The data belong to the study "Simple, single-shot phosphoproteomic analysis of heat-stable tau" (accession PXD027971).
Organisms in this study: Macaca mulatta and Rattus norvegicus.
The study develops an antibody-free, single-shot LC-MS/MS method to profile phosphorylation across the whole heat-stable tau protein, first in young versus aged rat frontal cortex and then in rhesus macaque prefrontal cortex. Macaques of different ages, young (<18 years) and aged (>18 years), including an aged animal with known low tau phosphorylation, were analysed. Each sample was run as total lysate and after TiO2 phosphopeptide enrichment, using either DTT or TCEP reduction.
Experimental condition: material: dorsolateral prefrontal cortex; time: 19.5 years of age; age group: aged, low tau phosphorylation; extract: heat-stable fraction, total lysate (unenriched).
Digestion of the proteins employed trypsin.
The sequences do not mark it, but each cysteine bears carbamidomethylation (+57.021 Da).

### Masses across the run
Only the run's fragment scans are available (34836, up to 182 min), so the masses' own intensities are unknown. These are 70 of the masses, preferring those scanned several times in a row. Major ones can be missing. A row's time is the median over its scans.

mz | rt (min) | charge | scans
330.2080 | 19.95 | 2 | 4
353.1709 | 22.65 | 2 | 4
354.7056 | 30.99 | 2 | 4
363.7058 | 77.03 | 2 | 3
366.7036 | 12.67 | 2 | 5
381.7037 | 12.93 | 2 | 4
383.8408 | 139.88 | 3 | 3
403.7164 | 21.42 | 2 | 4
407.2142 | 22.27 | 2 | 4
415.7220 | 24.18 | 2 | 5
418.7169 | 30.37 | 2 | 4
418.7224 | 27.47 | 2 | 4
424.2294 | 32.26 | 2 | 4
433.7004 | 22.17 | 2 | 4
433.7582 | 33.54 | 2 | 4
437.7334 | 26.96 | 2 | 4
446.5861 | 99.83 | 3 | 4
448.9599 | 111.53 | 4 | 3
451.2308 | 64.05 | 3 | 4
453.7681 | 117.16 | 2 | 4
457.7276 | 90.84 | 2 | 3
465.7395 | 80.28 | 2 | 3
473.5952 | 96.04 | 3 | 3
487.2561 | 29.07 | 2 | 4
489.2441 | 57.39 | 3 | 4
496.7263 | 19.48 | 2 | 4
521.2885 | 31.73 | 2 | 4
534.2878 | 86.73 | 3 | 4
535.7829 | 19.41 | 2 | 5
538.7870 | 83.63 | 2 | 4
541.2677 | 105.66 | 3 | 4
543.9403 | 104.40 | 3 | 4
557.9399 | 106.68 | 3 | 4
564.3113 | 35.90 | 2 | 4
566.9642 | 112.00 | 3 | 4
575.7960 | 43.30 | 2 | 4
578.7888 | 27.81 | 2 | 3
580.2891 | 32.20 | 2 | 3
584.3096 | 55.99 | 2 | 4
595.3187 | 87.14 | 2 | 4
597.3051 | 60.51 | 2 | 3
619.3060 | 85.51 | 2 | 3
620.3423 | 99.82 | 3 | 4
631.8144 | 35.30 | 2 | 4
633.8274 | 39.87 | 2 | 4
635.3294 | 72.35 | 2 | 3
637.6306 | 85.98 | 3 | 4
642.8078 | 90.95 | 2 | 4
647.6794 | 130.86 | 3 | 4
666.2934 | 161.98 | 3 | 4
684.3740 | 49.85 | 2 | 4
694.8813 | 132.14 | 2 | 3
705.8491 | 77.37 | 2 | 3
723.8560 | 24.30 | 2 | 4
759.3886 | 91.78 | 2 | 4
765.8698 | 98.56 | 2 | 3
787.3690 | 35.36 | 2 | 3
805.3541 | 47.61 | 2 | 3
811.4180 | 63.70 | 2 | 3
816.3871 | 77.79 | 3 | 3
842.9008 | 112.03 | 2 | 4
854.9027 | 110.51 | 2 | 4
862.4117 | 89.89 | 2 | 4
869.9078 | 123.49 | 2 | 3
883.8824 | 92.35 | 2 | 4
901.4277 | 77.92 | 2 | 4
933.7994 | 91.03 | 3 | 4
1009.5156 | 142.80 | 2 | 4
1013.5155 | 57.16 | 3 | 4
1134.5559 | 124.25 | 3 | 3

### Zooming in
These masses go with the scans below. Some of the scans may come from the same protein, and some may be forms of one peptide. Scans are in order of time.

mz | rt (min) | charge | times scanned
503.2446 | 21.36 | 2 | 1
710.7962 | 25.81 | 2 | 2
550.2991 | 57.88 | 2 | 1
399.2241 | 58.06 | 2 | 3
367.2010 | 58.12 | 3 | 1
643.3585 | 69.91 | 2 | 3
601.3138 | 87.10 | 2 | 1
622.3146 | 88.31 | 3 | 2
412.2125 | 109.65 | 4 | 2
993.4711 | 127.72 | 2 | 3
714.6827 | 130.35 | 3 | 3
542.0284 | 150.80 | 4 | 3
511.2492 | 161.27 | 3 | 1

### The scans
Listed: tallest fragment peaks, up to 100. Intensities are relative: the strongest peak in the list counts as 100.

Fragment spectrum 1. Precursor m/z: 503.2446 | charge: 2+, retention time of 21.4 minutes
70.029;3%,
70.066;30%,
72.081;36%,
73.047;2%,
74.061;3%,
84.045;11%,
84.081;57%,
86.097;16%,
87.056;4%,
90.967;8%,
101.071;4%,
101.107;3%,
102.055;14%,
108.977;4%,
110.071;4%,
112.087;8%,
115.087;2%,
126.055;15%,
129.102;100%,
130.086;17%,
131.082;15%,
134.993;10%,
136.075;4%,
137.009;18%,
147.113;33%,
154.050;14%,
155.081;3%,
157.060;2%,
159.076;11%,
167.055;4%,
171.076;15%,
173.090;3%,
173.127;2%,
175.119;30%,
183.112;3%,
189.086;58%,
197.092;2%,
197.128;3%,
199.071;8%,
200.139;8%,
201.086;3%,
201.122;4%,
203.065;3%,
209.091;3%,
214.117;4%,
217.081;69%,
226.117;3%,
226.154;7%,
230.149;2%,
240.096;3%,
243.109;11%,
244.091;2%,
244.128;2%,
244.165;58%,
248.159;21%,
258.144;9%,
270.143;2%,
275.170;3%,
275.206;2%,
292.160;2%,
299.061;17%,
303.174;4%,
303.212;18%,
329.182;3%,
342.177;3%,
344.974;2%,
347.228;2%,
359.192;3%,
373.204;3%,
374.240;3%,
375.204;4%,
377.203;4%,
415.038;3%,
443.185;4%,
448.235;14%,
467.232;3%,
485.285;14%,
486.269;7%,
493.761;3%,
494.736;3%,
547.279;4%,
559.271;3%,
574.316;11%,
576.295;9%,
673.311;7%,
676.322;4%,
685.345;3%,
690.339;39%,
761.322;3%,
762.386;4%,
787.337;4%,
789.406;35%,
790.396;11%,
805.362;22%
Call: SEVNQAETK
Estimated probability: 0.99
From: Protein prune homolog 2 (PRUNE2, A0A1D5QMC1)
Fragment assignments: [(72.081, "Imm-V"), (74.061, "Imm-T"), (84.045, "Imm-E-H2O"), (84.081, "Imm-K-NH3"), (87.056, "Imm-N"), (101.071, "Imm-Q"), (101.107, "Imm-K"), (102.055, "Imm-E"), (129.102, "y1-H2O"), (130.086, "y1-NH3"), (147.113, "y1"), (189.086, "a2"), (199.071, "b2-H2O"), (217.081, "b2"), (230.149, "y2-H2O"), (248.159, "y2"), (342.177, "int(VNQ)"), (359.192, "y3-H2O"), (377.203, "y3"), (443.185, "int(NQAE)"), (448.235, "y4"), (494.736, "p-NH3^2"), (559.271, "y5-NH3"), (576.295, "y5"), (673.311, "y6-NH3"), (690.339, "y6"), (789.406, "y7")]

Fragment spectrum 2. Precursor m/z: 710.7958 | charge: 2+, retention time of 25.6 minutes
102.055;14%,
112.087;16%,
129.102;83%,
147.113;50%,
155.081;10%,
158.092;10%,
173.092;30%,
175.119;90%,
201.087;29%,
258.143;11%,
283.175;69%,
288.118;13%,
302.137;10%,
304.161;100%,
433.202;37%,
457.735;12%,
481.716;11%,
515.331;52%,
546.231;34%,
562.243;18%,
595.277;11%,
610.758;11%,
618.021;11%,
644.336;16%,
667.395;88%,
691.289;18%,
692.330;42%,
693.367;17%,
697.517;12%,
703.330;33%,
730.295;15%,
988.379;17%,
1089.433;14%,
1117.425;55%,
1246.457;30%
Call: AEEERDEEEER
Estimated probability: 0.99
From: 4.1B (EGK_09544, A0A8J8YRG2)
Fragment assignments: [(102.055, "Imm-E"), (112.087, "Imm-R-NH3"), (158.092, "y1-NH3"), (173.092, "a2"), (175.119, "y1"), (201.087, "b2"), (302.137, "a3"), (304.161, "y2"), (433.202, "y3"), (481.716, "y7^2"), (546.231, "y8^2"), (562.243, "y4"), (610.758, "y9^2"), (691.289, "y5"), (730.295, "b6"), (988.379, "b8"), (1089.433, "a9"), (1117.425, "b9"), (1246.457, "b10")]

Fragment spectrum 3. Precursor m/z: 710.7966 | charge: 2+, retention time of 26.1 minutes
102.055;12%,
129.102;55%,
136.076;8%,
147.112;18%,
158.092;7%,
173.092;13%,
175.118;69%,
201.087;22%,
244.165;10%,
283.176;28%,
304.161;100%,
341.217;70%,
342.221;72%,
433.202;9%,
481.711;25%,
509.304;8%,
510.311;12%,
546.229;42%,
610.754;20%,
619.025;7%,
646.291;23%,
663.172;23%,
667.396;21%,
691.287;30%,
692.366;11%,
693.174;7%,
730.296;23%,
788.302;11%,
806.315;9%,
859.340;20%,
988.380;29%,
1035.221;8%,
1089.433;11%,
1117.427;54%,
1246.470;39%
The same precursor as scan 2. The peaks in common include that scan's b10, y1, y2, y3, y5, y7^2, y8^2 and y9^2.
Call: AEEERDEEEER
Estimated probability: 0.99
From: 4.1B (EGK_09544, A0A8J8YRG2)
Fragment assignments: [(102.055, "Imm-E"), (158.092, "y1-NH3"), (173.092, "a2"), (175.118, "y1"), (201.087, "b2"), (304.161, "y2"), (433.202, "y3"), (481.711, "y7^2"), (546.229, "y8^2"), (610.754, "y9^2"), (691.287, "y5"), (730.296, "b6"), (788.302, "y6-H2O"), (806.315, "y6"), (859.340, "b7"), (988.380, "b8"), (1089.433, "a9"), (1117.427, "b9"), (1246.470, "b10")]

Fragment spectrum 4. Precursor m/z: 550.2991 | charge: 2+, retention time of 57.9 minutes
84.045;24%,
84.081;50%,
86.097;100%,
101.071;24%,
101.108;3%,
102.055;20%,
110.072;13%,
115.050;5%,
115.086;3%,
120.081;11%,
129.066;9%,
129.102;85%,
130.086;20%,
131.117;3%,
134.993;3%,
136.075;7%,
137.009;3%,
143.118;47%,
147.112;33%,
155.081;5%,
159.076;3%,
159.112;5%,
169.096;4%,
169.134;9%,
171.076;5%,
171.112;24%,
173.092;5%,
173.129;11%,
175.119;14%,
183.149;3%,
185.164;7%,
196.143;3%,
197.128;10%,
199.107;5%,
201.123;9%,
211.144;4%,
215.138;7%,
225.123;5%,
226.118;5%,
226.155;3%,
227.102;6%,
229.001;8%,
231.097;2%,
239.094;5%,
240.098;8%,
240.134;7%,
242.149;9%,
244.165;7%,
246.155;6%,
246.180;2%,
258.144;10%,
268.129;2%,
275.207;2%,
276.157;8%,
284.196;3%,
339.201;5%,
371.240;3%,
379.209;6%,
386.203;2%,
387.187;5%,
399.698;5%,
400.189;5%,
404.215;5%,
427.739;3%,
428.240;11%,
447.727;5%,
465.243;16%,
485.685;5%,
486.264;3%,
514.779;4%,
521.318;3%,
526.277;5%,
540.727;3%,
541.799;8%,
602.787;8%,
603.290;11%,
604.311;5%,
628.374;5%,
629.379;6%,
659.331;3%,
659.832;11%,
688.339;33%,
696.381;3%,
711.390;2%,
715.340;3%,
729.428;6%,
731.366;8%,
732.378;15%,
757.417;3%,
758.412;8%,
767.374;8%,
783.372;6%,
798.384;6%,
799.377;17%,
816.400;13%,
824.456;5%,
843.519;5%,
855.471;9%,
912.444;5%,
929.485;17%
Call: AVIQHFQEK
Estimated probability: 0.99
From: Amyloid-beta A4 protein (EGK_13348, A0A8J8XRV9)
Fragment assignments: [(84.045, "Imm-E-H2O"), (84.081, "Imm-K-NH3"), (86.097, "Imm-L/I"), (101.071, "Imm-Q"), (101.108, "Imm-K"), (102.055, "Imm-E"), (110.072, "Imm-H"), (120.081, "Imm-F"), (129.102, "y1-H2O"), (130.086, "y1-NH3"), (143.118, "a2"), (147.112, "y1"), (171.112, "b2"), (242.149, "int(IQ)"), (258.144, "y2-H2O"), (276.157, "y2"), (284.196, "b3"), (379.209, "int(IQH)"), (386.203, "y3-H2O"), (387.187, "y3-NH3"), (399.698, "y6-H2O^2"), (400.189, "y6-NH3^2"), (404.215, "y3"), (465.243, "y7^2"), (514.779, "y8^2"), (526.277, "int(IQHF)"), (688.339, "y5"), (696.381, "b6"), (798.384, "y6-H2O"), (799.377, "y6-NH3"), (816.400, "y6"), (912.444, "y7-NH3"), (929.485, "y7")]

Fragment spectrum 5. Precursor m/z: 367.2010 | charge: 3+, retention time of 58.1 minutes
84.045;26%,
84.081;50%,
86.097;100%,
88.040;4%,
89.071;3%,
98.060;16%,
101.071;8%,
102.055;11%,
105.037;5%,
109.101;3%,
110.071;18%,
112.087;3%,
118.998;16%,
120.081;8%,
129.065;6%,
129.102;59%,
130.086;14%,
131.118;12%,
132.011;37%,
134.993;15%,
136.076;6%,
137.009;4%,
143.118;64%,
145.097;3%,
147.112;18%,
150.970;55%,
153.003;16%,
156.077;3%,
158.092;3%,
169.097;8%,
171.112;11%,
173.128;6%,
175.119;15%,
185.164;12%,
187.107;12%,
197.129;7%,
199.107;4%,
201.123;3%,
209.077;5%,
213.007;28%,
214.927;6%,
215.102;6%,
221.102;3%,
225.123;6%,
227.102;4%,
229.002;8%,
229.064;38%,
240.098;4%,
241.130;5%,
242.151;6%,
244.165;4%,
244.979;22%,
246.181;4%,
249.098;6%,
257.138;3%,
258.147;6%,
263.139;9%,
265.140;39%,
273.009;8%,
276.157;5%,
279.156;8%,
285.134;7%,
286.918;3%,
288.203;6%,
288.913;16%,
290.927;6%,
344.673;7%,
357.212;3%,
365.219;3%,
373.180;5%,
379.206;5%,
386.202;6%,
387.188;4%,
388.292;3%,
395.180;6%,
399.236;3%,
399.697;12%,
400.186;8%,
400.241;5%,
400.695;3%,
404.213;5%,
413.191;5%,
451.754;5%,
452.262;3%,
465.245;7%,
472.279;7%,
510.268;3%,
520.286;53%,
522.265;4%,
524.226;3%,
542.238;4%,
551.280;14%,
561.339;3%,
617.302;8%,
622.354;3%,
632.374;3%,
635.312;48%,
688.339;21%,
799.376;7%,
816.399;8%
The same neutral mass as scan 4, in a different charge state and at about the same time. The peaks in common include that scan's b2, y1, y2, y3, y5, y6 and y7^2.
Call: AVIQHFQEK
Estimated probability: 0.99
From: Amyloid-beta A4 protein (EGK_13348, A0A8J8XRV9)
Fragment assignments: [(84.045, "Imm-E-H2O"), (84.081, "Imm-K-NH3"), (86.097, "Imm-L/I"), (101.071, "Imm-Q"), (102.055, "Imm-E"), (110.071, "Imm-H"), (120.081, "Imm-F"), (129.102, "y1-H2O"), (130.086, "y1-NH3"), (143.118, "a2"), (147.112, "y1"), (171.112, "b2"), (258.147, "y2-H2O"), (276.157, "y2"), (344.673, "y5^2"), (379.206, "int(IQH)"), (386.202, "y3-H2O"), (387.188, "y3-NH3"), (399.697, "y6-H2O^2"), (400.186, "y6-NH3^2"), (404.213, "y3"), (413.191, "int(QHF)"), (465.245, "y7^2"), (542.238, "int(HFQE)"), (551.280, "y4"), (688.339, "y5"), (799.376, "y6-NH3"), (816.399, "y6")]

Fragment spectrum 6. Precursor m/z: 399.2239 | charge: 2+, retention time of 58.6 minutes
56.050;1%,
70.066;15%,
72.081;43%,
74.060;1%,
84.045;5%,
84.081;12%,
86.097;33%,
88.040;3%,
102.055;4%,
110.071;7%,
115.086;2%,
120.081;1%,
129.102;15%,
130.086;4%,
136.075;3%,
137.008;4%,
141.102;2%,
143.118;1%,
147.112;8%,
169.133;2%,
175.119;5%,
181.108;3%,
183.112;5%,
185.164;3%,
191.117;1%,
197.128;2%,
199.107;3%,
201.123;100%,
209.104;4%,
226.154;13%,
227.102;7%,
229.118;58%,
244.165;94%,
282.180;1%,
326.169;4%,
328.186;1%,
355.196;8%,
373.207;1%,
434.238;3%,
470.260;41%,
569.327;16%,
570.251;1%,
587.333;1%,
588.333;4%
Call: LDVPEPK
Estimated probability: 0.98
From: Obscurin, cytoskeletal calmodulin and titin-interacting RhoGEF (Obscn, A0A0G2JUP3, Rattus norvegicus)
Fragment assignments: [(70.066, "Imm-P"), (72.081, "Imm-V"), (84.045, "Imm-E-H2O"), (84.081, "Imm-K-NH3"), (86.097, "Imm-L/I"), (88.040, "Imm-D"), (102.055, "Imm-E"), (129.102, "y1-H2O"), (130.086, "y1-NH3"), (147.112, "y1"), (169.133, "int(VP-CO)"), (197.128, "int(VP)"), (199.107, "int(PE-CO)"), (201.123, "a2"), (226.154, "y2-H2O"), (227.102, "int(PE)"), (229.118, "b2"), (244.165, "y2"), (326.169, "int(VPE)"), (328.186, "b3"), (355.196, "y3-H2O"), (373.207, "y3"), (470.260, "y4"), (569.327, "y5")]

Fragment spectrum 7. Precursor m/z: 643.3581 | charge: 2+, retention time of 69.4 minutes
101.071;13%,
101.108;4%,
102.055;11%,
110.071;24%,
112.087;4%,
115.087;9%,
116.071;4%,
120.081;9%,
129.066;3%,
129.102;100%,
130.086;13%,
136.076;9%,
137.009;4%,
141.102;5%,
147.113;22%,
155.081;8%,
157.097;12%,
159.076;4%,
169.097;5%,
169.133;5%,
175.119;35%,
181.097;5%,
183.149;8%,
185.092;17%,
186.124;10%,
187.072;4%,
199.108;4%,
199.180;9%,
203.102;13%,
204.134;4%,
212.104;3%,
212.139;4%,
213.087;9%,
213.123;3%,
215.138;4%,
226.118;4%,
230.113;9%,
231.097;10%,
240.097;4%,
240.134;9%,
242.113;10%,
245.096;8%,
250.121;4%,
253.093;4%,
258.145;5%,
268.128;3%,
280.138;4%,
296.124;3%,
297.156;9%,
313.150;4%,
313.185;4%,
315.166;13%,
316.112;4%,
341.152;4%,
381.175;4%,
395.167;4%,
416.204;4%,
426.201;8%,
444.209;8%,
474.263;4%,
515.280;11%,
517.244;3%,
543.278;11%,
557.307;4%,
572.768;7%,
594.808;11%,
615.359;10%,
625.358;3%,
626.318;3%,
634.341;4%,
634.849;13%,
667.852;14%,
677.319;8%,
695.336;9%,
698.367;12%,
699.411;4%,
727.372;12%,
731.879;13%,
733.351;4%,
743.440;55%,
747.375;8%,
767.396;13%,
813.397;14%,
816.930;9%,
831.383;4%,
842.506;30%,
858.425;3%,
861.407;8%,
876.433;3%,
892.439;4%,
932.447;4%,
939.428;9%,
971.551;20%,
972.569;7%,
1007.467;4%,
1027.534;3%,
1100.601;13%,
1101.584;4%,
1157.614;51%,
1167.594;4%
Call: KGEEVTPVSAIR
Estimated probability: 0.99
From: 4.1B (EGK_09544, A0A8J8YRG2)
Fragment assignments: [(101.108, "a1"), (102.055, "Imm-E"), (112.087, "Imm-R-NH3"), (169.097, "b2-NH3"), (175.119, "y1"), (186.124, "b2"), (240.134, "int(VSA-H2O)"), (258.145, "int(VSA)"), (297.156, "b3-H2O"), (313.185, "y6-NH3^2"), (315.166, "b3"), (316.112, "int(GEE)"), (426.201, "b4-H2O"), (444.209, "b4"), (515.280, "a5"), (543.278, "b5"), (626.318, "b6-H2O"), (634.849, "p-NH3^2"), (743.440, "y7"), (842.506, "y8"), (971.551, "y9"), (1100.601, "y10"), (1157.614, "y11")]

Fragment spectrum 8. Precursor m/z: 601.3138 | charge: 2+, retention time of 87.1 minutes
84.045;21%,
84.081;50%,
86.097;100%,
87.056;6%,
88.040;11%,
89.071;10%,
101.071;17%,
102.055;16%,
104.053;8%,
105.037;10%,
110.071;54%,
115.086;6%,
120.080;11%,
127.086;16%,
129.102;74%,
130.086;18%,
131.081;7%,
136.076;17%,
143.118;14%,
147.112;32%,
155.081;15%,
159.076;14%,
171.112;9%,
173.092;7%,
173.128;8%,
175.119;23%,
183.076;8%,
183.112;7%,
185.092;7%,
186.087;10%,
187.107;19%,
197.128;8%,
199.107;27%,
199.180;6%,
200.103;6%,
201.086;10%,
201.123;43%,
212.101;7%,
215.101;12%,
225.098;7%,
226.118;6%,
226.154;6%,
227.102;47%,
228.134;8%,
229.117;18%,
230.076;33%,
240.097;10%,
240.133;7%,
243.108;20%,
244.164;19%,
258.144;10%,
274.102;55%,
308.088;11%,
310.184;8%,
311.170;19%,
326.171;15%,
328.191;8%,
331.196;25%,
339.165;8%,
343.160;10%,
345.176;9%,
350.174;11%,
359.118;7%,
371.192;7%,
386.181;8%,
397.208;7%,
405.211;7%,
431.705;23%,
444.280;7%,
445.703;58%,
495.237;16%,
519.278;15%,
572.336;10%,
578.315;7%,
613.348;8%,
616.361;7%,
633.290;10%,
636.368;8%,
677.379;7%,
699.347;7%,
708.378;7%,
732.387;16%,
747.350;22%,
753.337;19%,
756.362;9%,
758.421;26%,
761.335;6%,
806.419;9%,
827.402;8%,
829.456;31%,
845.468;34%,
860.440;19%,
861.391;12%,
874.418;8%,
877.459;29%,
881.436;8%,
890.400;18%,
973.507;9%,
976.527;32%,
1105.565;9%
Call: TGDVAWQISPK
Estimated probability: 0.99
From: Protein prune homolog 2 (PRUNE2, A0A1D5QMC1)
Fragment assignments: [(84.045, "Imm-Q-NH3"), (84.081, "Imm-K-NH3"), (86.097, "Imm-L/I"), (88.040, "Imm-D"), (101.071, "Imm-Q"), (129.102, "y1-H2O"), (130.086, "y1-NH3"), (131.081, "a2"), (147.112, "y1"), (159.076, "b2"), (226.154, "y2-H2O"), (244.164, "y2"), (274.102, "b3"), (331.196, "y3"), (343.160, "int(GDVA)"), (386.181, "int(AWQ)"), (444.280, "y4"), (572.336, "y5"), (758.421, "y6"), (829.456, "y7")]

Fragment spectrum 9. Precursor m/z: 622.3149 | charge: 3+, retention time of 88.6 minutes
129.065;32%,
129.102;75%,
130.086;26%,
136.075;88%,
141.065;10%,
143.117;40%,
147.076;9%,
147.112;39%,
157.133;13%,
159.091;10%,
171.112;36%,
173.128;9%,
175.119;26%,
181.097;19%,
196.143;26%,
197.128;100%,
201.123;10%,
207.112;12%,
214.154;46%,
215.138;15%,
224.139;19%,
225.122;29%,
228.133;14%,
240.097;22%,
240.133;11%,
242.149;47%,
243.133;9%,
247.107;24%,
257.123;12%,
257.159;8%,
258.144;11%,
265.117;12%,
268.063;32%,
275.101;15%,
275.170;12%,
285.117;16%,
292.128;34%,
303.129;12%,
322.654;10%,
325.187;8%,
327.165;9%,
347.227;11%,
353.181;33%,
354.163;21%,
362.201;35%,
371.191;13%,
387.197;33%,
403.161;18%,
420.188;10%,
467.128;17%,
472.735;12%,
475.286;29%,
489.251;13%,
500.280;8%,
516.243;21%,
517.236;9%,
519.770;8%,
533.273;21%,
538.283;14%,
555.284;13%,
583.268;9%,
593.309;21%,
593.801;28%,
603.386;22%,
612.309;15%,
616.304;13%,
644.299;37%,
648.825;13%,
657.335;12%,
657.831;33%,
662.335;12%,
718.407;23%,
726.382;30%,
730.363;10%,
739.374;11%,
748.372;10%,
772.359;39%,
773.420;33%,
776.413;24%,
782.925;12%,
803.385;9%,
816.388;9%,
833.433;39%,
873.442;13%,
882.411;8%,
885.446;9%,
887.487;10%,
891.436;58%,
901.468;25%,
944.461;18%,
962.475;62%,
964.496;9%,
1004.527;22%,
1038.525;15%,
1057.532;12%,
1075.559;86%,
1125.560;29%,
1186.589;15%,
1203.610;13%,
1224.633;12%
Call: QLEYQQLEDDKLSQK
Estimated probability: 0.99
From: 4.1B (EGK_09544, A0A8J8YRG2)
Fragment assignments: [(129.102, "y1-H2O"), (130.086, "y1-NH3"), (136.075, "Imm-Y"), (147.112, "y1"), (173.128, "int(LS-CO)"), (201.123, "int(LS)"), (214.154, "a2"), (215.138, "int(LE-CO)"), (224.139, "b2-H2O"), (225.122, "b2-NH3"), (242.149, "b2"), (243.133, "int(LE)"), (257.123, "int(QQ)"), (257.159, "y2-H2O"), (258.144, "y2-NH3"), (275.170, "y2"), (292.128, "int(YQ)"), (353.181, "b3-H2O"), (354.163, "b3-NH3"), (362.201, "y3"), (371.191, "b3"), (420.188, "int(YQQ)"), (472.735, "y8-H2O^2"), (475.286, "y4"), (516.243, "b4-H2O"), (533.273, "int(YQQL)"), (538.283, "y9^2"), (593.309, "y10-H2O^2"), (593.801, "y10-NH3^2"), (603.386, "y5"), (616.304, "p-H2O^3"), (644.299, "b5-H2O"), (657.335, "y11-H2O^2"), (657.831, "y11-NH3^2"), (718.407, "y6"), (772.359, "b6-H2O"), (803.385, "y13-H2O^2"), (833.433, "y7"), (885.446, "b7-H2O"), (944.461, "y8-H2O"), (962.475, "y8"), (1075.559, "y9"), (1186.589, "y10-NH3"), (1203.610, "y10")]

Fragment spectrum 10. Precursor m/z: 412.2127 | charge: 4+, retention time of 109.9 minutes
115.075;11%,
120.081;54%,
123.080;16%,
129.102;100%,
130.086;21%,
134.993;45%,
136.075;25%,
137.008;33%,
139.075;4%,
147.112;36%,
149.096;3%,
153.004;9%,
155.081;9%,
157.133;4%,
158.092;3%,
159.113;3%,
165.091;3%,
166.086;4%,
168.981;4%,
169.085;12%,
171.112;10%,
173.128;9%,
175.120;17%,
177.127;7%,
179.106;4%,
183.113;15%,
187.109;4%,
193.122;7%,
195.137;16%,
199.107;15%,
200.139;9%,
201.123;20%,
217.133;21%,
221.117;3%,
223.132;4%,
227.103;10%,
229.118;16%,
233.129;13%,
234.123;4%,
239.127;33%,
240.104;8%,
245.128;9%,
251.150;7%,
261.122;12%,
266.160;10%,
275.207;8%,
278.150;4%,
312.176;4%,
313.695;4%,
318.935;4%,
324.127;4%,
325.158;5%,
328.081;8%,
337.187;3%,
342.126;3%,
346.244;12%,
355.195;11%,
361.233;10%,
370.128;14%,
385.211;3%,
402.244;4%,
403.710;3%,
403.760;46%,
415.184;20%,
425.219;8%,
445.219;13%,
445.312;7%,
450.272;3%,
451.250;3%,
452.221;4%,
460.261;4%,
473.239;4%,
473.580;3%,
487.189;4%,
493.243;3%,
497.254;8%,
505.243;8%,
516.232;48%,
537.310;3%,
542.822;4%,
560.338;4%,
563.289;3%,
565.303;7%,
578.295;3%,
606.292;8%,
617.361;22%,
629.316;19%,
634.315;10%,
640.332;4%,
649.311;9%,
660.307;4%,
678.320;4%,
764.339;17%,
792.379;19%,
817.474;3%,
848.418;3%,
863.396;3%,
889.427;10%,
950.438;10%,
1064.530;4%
Call: IDPEKLSVDSHFMK
Estimated probability: 0.99
From: Acyl carrier protein (EGK_12602, G7NQ15)
Fragment assignments: [(120.081, "Imm-F"), (129.102, "y1-H2O"), (130.086, "y1-NH3"), (147.112, "y1"), (201.123, "a2"), (229.118, "b2"), (261.122, "y2-NH3"), (278.150, "y2"), (325.158, "y5^2"), (425.219, "y3"), (473.239, "y12^3"), (565.303, "b5-H2O"), (649.311, "y5"), (764.339, "y6"), (863.396, "y7"), (950.438, "y8")]
Probable second peptide in the scan: IKGEHPGLSIGDVAKK (4+), giving y2 275.207, y3 346.244, y4 445.312, y5 560.338, y6 617.361, y8 817.474

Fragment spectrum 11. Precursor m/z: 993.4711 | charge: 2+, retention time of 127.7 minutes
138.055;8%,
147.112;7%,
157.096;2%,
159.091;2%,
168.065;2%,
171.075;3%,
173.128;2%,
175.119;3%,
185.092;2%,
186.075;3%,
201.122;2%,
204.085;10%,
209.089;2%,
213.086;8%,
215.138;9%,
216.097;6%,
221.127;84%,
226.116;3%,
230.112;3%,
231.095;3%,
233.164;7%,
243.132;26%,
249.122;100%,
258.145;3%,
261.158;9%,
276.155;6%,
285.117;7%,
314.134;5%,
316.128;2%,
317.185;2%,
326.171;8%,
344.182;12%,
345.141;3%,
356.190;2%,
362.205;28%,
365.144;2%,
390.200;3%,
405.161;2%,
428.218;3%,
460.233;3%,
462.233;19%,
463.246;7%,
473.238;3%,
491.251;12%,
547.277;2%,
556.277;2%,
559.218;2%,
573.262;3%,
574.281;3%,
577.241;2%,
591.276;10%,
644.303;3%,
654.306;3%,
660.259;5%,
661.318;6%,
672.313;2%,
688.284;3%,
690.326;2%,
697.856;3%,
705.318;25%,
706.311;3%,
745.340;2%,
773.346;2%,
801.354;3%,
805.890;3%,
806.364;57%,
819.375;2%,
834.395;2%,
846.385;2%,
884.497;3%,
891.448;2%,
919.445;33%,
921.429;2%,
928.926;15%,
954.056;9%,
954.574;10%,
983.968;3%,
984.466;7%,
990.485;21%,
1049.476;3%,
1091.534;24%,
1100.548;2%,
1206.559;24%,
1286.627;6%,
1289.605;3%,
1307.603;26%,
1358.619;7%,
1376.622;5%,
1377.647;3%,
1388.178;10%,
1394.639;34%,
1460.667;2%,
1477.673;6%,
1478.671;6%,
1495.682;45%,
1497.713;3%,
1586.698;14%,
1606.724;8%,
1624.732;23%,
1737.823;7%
Call: TFLETSTDTAITNEWEK
Estimated probability: 0.99
From: 4.1B (EGK_09544, A0A8J8YRG2)
Fragment assignments: [(147.112, "y1"), (159.091, "Imm-W"), (213.086, "int(ET-H2O)"), (215.138, "int(IT)"), (216.097, "int(TN)"), (221.127, "a2"), (231.095, "int(ET)"), (233.164, "int(FL-CO)"), (243.132, "int(LE)"), (249.122, "b2"), (258.145, "y2-H2O"), (261.158, "int(FL)"), (276.155, "y2"), (316.128, "int(EW)"), (326.171, "int(LET-H2O)"), (344.182, "int(LET)"), (345.141, "int(TNE)"), (362.205, "b3"), (390.200, "int(FLE)"), (405.161, "int(TSTD)"), (462.233, "y3"), (473.238, "b4-H2O"), (491.251, "b4"), (573.262, "y4-H2O"), (574.281, "b5-H2O"), (591.276, "y4"), (654.306, "y11^2"), (661.318, "b6-H2O"), (688.284, "y5-NH3"), (705.318, "y5"), (806.364, "y6"), (919.445, "y7"), (984.466, "p-H2O^2"), (990.485, "y8"), (1049.476, "b10-H2O"), (1091.534, "y9"), (1206.559, "y10"), (1289.605, "y11-H2O"), (1307.603, "y11"), (1376.622, "y12-H2O"), (1377.647, "b13-H2O"), (1394.639, "y12"), (1477.673, "y13-H2O"), (1478.671, "y13-NH3"), (1495.682, "y13"), (1606.724, "y14-H2O"), (1624.732, "y14"), (1737.823, "y15")]

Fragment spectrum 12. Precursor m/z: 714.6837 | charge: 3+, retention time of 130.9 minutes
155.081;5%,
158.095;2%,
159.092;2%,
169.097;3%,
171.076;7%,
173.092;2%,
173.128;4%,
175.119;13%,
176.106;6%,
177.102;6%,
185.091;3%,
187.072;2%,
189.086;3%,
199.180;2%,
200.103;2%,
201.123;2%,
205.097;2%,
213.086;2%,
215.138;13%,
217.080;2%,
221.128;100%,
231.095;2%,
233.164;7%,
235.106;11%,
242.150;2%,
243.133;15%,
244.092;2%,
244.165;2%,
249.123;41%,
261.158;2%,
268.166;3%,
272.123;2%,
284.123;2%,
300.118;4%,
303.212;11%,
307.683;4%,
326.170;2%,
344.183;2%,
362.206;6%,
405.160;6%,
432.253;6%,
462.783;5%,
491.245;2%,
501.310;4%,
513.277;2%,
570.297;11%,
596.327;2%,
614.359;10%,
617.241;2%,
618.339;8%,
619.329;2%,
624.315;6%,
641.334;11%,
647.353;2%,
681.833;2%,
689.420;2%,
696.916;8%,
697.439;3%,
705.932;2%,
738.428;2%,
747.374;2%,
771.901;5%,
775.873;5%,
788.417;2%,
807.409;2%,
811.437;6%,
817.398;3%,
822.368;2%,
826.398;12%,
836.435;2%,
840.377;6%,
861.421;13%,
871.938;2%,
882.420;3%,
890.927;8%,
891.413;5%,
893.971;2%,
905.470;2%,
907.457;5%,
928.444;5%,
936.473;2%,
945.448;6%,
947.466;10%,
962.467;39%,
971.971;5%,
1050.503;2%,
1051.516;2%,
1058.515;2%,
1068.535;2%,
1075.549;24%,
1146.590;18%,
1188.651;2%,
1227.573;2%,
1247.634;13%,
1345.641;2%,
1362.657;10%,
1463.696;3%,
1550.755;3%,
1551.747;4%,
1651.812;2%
Relative to scan 11, this peptide measures about 156.10 Da heavier. Shared peaks include that scan's b2, b3 and b4. Shifted by that mass: that scan's y1 to 303.212 (y2 here), y2 to 432.253 (y3 here), y3 to 618.339 (y4 here), y4 to 747.374 (y5 here), y5 to 861.421 (y6 here).
Call: TFLETSTDTAITNEWEKR
Estimated probability: 0.99
From: 4.1B (EGK_09544, A0A8J8YRG2)
Fragment assignments: [(155.081, "int(TA-H2O)"), (158.095, "y1-NH3"), (159.092, "Imm-W"), (171.076, "int(TS-H2O)"), (173.092, "int(TA)"), (175.119, "y1"), (189.086, "int(TS)"), (213.086, "int(ET-H2O)"), (215.138, "int(IT)"), (217.080, "int(TD)"), (221.128, "a2"), (231.095, "int(ET)"), (233.164, "int(FL-CO)"), (243.133, "int(LE)"), (244.092, "int(NE)"), (249.123, "b2"), (261.158, "int(FL)"), (303.212, "y2"), (326.170, "int(LET-H2O)"), (344.183, "int(LET)"), (362.206, "b3"), (405.160, "int(TSTD)"), (432.253, "y3"), (491.245, "b4"), (618.339, "y4"), (624.315, "y10^2"), (681.833, "y11^2"), (747.374, "y5"), (775.873, "y13^2"), (817.398, "y14-H2O^2"), (826.398, "y14^2"), (861.421, "y6"), (882.420, "y15-NH3^2"), (890.927, "y15^2"), (945.448, "y7-NH3"), (947.466, "y16^2"), (962.467, "y7"), (1058.515, "y8-NH3"), (1075.549, "y8"), (1146.590, "y9"), (1247.634, "y10"), (1345.641, "y11-NH3"), (1362.657, "y11"), (1463.696, "y12"), (1550.755, "y13"), (1551.747, "y13+i"), (1651.812, "y14")]

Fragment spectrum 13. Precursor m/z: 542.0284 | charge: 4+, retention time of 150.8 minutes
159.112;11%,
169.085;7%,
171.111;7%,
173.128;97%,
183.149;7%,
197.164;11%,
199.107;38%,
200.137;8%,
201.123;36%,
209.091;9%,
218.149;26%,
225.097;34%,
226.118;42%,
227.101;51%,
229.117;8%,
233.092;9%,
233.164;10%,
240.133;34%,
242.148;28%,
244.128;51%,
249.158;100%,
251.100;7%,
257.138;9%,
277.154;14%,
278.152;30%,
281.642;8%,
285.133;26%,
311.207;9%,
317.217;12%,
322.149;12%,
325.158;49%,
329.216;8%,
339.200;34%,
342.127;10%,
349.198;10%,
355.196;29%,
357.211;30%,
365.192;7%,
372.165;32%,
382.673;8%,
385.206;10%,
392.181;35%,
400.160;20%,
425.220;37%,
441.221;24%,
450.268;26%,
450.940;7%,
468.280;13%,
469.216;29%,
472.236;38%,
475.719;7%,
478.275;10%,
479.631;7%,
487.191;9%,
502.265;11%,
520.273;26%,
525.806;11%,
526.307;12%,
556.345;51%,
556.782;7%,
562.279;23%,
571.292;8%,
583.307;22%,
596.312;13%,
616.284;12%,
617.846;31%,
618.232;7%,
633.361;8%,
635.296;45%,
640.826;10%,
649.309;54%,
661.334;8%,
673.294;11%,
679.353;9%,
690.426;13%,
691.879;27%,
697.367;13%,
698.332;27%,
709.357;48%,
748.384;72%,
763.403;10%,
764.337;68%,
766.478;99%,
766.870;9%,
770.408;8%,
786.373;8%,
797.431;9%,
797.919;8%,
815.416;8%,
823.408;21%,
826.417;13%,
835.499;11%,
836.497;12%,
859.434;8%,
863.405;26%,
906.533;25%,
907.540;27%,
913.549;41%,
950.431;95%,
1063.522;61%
Relative to scan 10, the neutral mass is about 519.26 Da heavier. Shared peaks include scan 10's y2, y3, y5, y5^2, y6, y7 and y8. Moved by the same mass: scan 10's b2 to 748.384 (b6 here).
Call: LYDKIDPEKLSVDSHFMK
Estimated probability: 0.99
From: Acyl carrier protein (EGK_12602, G7NQ15)
Fragment assignments: [(249.158, "a2"), (277.154, "b2"), (278.152, "y2"), (281.642, "y4^2"), (311.207, "int(KLS-H2O)"), (325.158, "y5^2"), (329.216, "int(KLS)"), (342.127, "int(DPE)"), (355.196, "int(PEK)"), (357.211, "int(DKI)"), (372.165, "int(SHF)"), (382.673, "y6^2"), (392.181, "b3"), (425.220, "y3"), (468.280, "int(PEKL)"), (472.236, "int(DKID)"), (475.719, "y8^2"), (487.191, "int(DSHF)"), (502.265, "b4-H2O"), (520.273, "b4"), (562.279, "y4"), (596.312, "y10^2"), (633.361, "b5"), (649.309, "y5"), (709.357, "y12^2"), (748.384, "b6"), (764.337, "y6"), (766.870, "y13^2"), (823.408, "y14^2"), (863.405, "y7"), (950.431, "y8"), (1063.522, "y9")]

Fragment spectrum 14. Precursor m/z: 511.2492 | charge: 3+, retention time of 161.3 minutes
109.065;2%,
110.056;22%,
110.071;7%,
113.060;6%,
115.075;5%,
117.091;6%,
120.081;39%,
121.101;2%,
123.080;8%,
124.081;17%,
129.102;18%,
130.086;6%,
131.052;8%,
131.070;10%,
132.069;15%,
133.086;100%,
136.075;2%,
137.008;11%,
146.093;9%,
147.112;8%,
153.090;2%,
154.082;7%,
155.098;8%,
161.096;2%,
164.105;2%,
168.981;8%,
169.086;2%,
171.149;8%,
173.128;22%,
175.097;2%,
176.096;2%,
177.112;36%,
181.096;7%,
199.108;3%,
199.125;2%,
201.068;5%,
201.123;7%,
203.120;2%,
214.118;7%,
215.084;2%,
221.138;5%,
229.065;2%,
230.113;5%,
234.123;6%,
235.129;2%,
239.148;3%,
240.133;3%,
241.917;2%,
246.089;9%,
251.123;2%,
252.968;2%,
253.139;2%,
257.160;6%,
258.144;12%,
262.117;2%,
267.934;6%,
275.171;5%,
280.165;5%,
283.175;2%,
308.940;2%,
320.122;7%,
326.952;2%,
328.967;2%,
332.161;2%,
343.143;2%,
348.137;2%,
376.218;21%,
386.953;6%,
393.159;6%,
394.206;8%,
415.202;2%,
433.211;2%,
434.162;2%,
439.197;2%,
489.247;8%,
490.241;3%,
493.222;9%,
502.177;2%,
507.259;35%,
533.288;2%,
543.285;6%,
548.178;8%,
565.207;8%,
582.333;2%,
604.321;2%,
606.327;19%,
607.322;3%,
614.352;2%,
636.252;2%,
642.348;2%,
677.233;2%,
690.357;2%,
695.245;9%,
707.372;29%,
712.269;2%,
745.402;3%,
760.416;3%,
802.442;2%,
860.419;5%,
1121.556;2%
Call: MNFGDFLTVMTQK
Estimated probability: 0.99
From: Centrin-2 (CETN2, F7HT47)
Fragment assignments: [(120.081, "Imm-F"), (129.102, "y1-H2O"), (130.086, "y1-NH3"), (147.112, "y1"), (229.065, "b2-NH3"), (246.089, "b2"), (257.160, "y2-H2O"), (258.144, "y2-NH3"), (275.171, "y2"), (320.122, "int(FGD)"), (332.161, "int(TVM)"), (376.218, "y3"), (393.159, "b3"), (433.211, "int(TVMT)"), (434.162, "int(NFGD)"), (489.247, "y4-H2O"), (507.259, "y4"), (548.178, "b5-NH3"), (565.207, "b5"), (606.327, "y5"), (695.245, "b6-NH3"), (707.372, "y6"), (712.269, "b6"), (802.442, "y7-H2O"), (1121.556, "y10-H2O")]

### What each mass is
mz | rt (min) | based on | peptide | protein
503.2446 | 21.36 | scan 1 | SEVNQAETK | PRUNE2
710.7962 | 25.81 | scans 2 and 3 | AEEERDEEEER | 4.1B (A0A8J8YRG2)
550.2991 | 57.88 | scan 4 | AVIQHFQEK | Amyloid-beta A4 protein (A0A8J8XRV9)
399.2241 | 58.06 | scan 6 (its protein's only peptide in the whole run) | LDVPEPK | Obscn (rests on one peptide)
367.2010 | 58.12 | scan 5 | AVIQHFQEK | Amyloid-beta A4 protein (A0A8J8XRV9)
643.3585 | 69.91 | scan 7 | KGEEVTPVSAIR | 4.1B (A0A8J8YRG2)
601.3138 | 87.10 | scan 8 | TGDVAWQISPK | PRUNE2
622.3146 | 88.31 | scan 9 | QLEYQQLEDDKLSQK | 4.1B (A0A8J8YRG2)
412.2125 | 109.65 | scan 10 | IDPEKLSVDSHFMK | Acyl carrier protein (G7NQ15)
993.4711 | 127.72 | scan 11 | TFLETSTDTAITNEWEK | 4.1B (A0A8J8YRG2)
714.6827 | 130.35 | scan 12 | TFLETSTDTAITNEWEKR | 4.1B (A0A8J8YRG2)
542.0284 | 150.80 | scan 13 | LYDKIDPEKLSVDSHFMK | Acyl carrier protein (G7NQ15)
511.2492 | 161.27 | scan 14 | MNFGDFLTVMTQK | CETN2

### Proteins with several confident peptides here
- Scans 1 and 8: 2 peptides of Protein prune homolog 2 (PRUNE2, A0A1D5QMC1). These scans cover residues 1794-1804 and 2437-2445 of its 3119 residues.
- Scans 2, 3, 7, 9, 11 and 12: 5 peptides of 4.1B (EGK_09544, A0A8J8YRG2). These scans cover residues 76-90, 474-484, 487-498 and 741-758 of its 1087 residues.
- Scans 10 and 13: 2 peptides of Acyl carrier protein (EGK_12602, G7NQ15). These scans cover residues 89-106 of its 156 residues.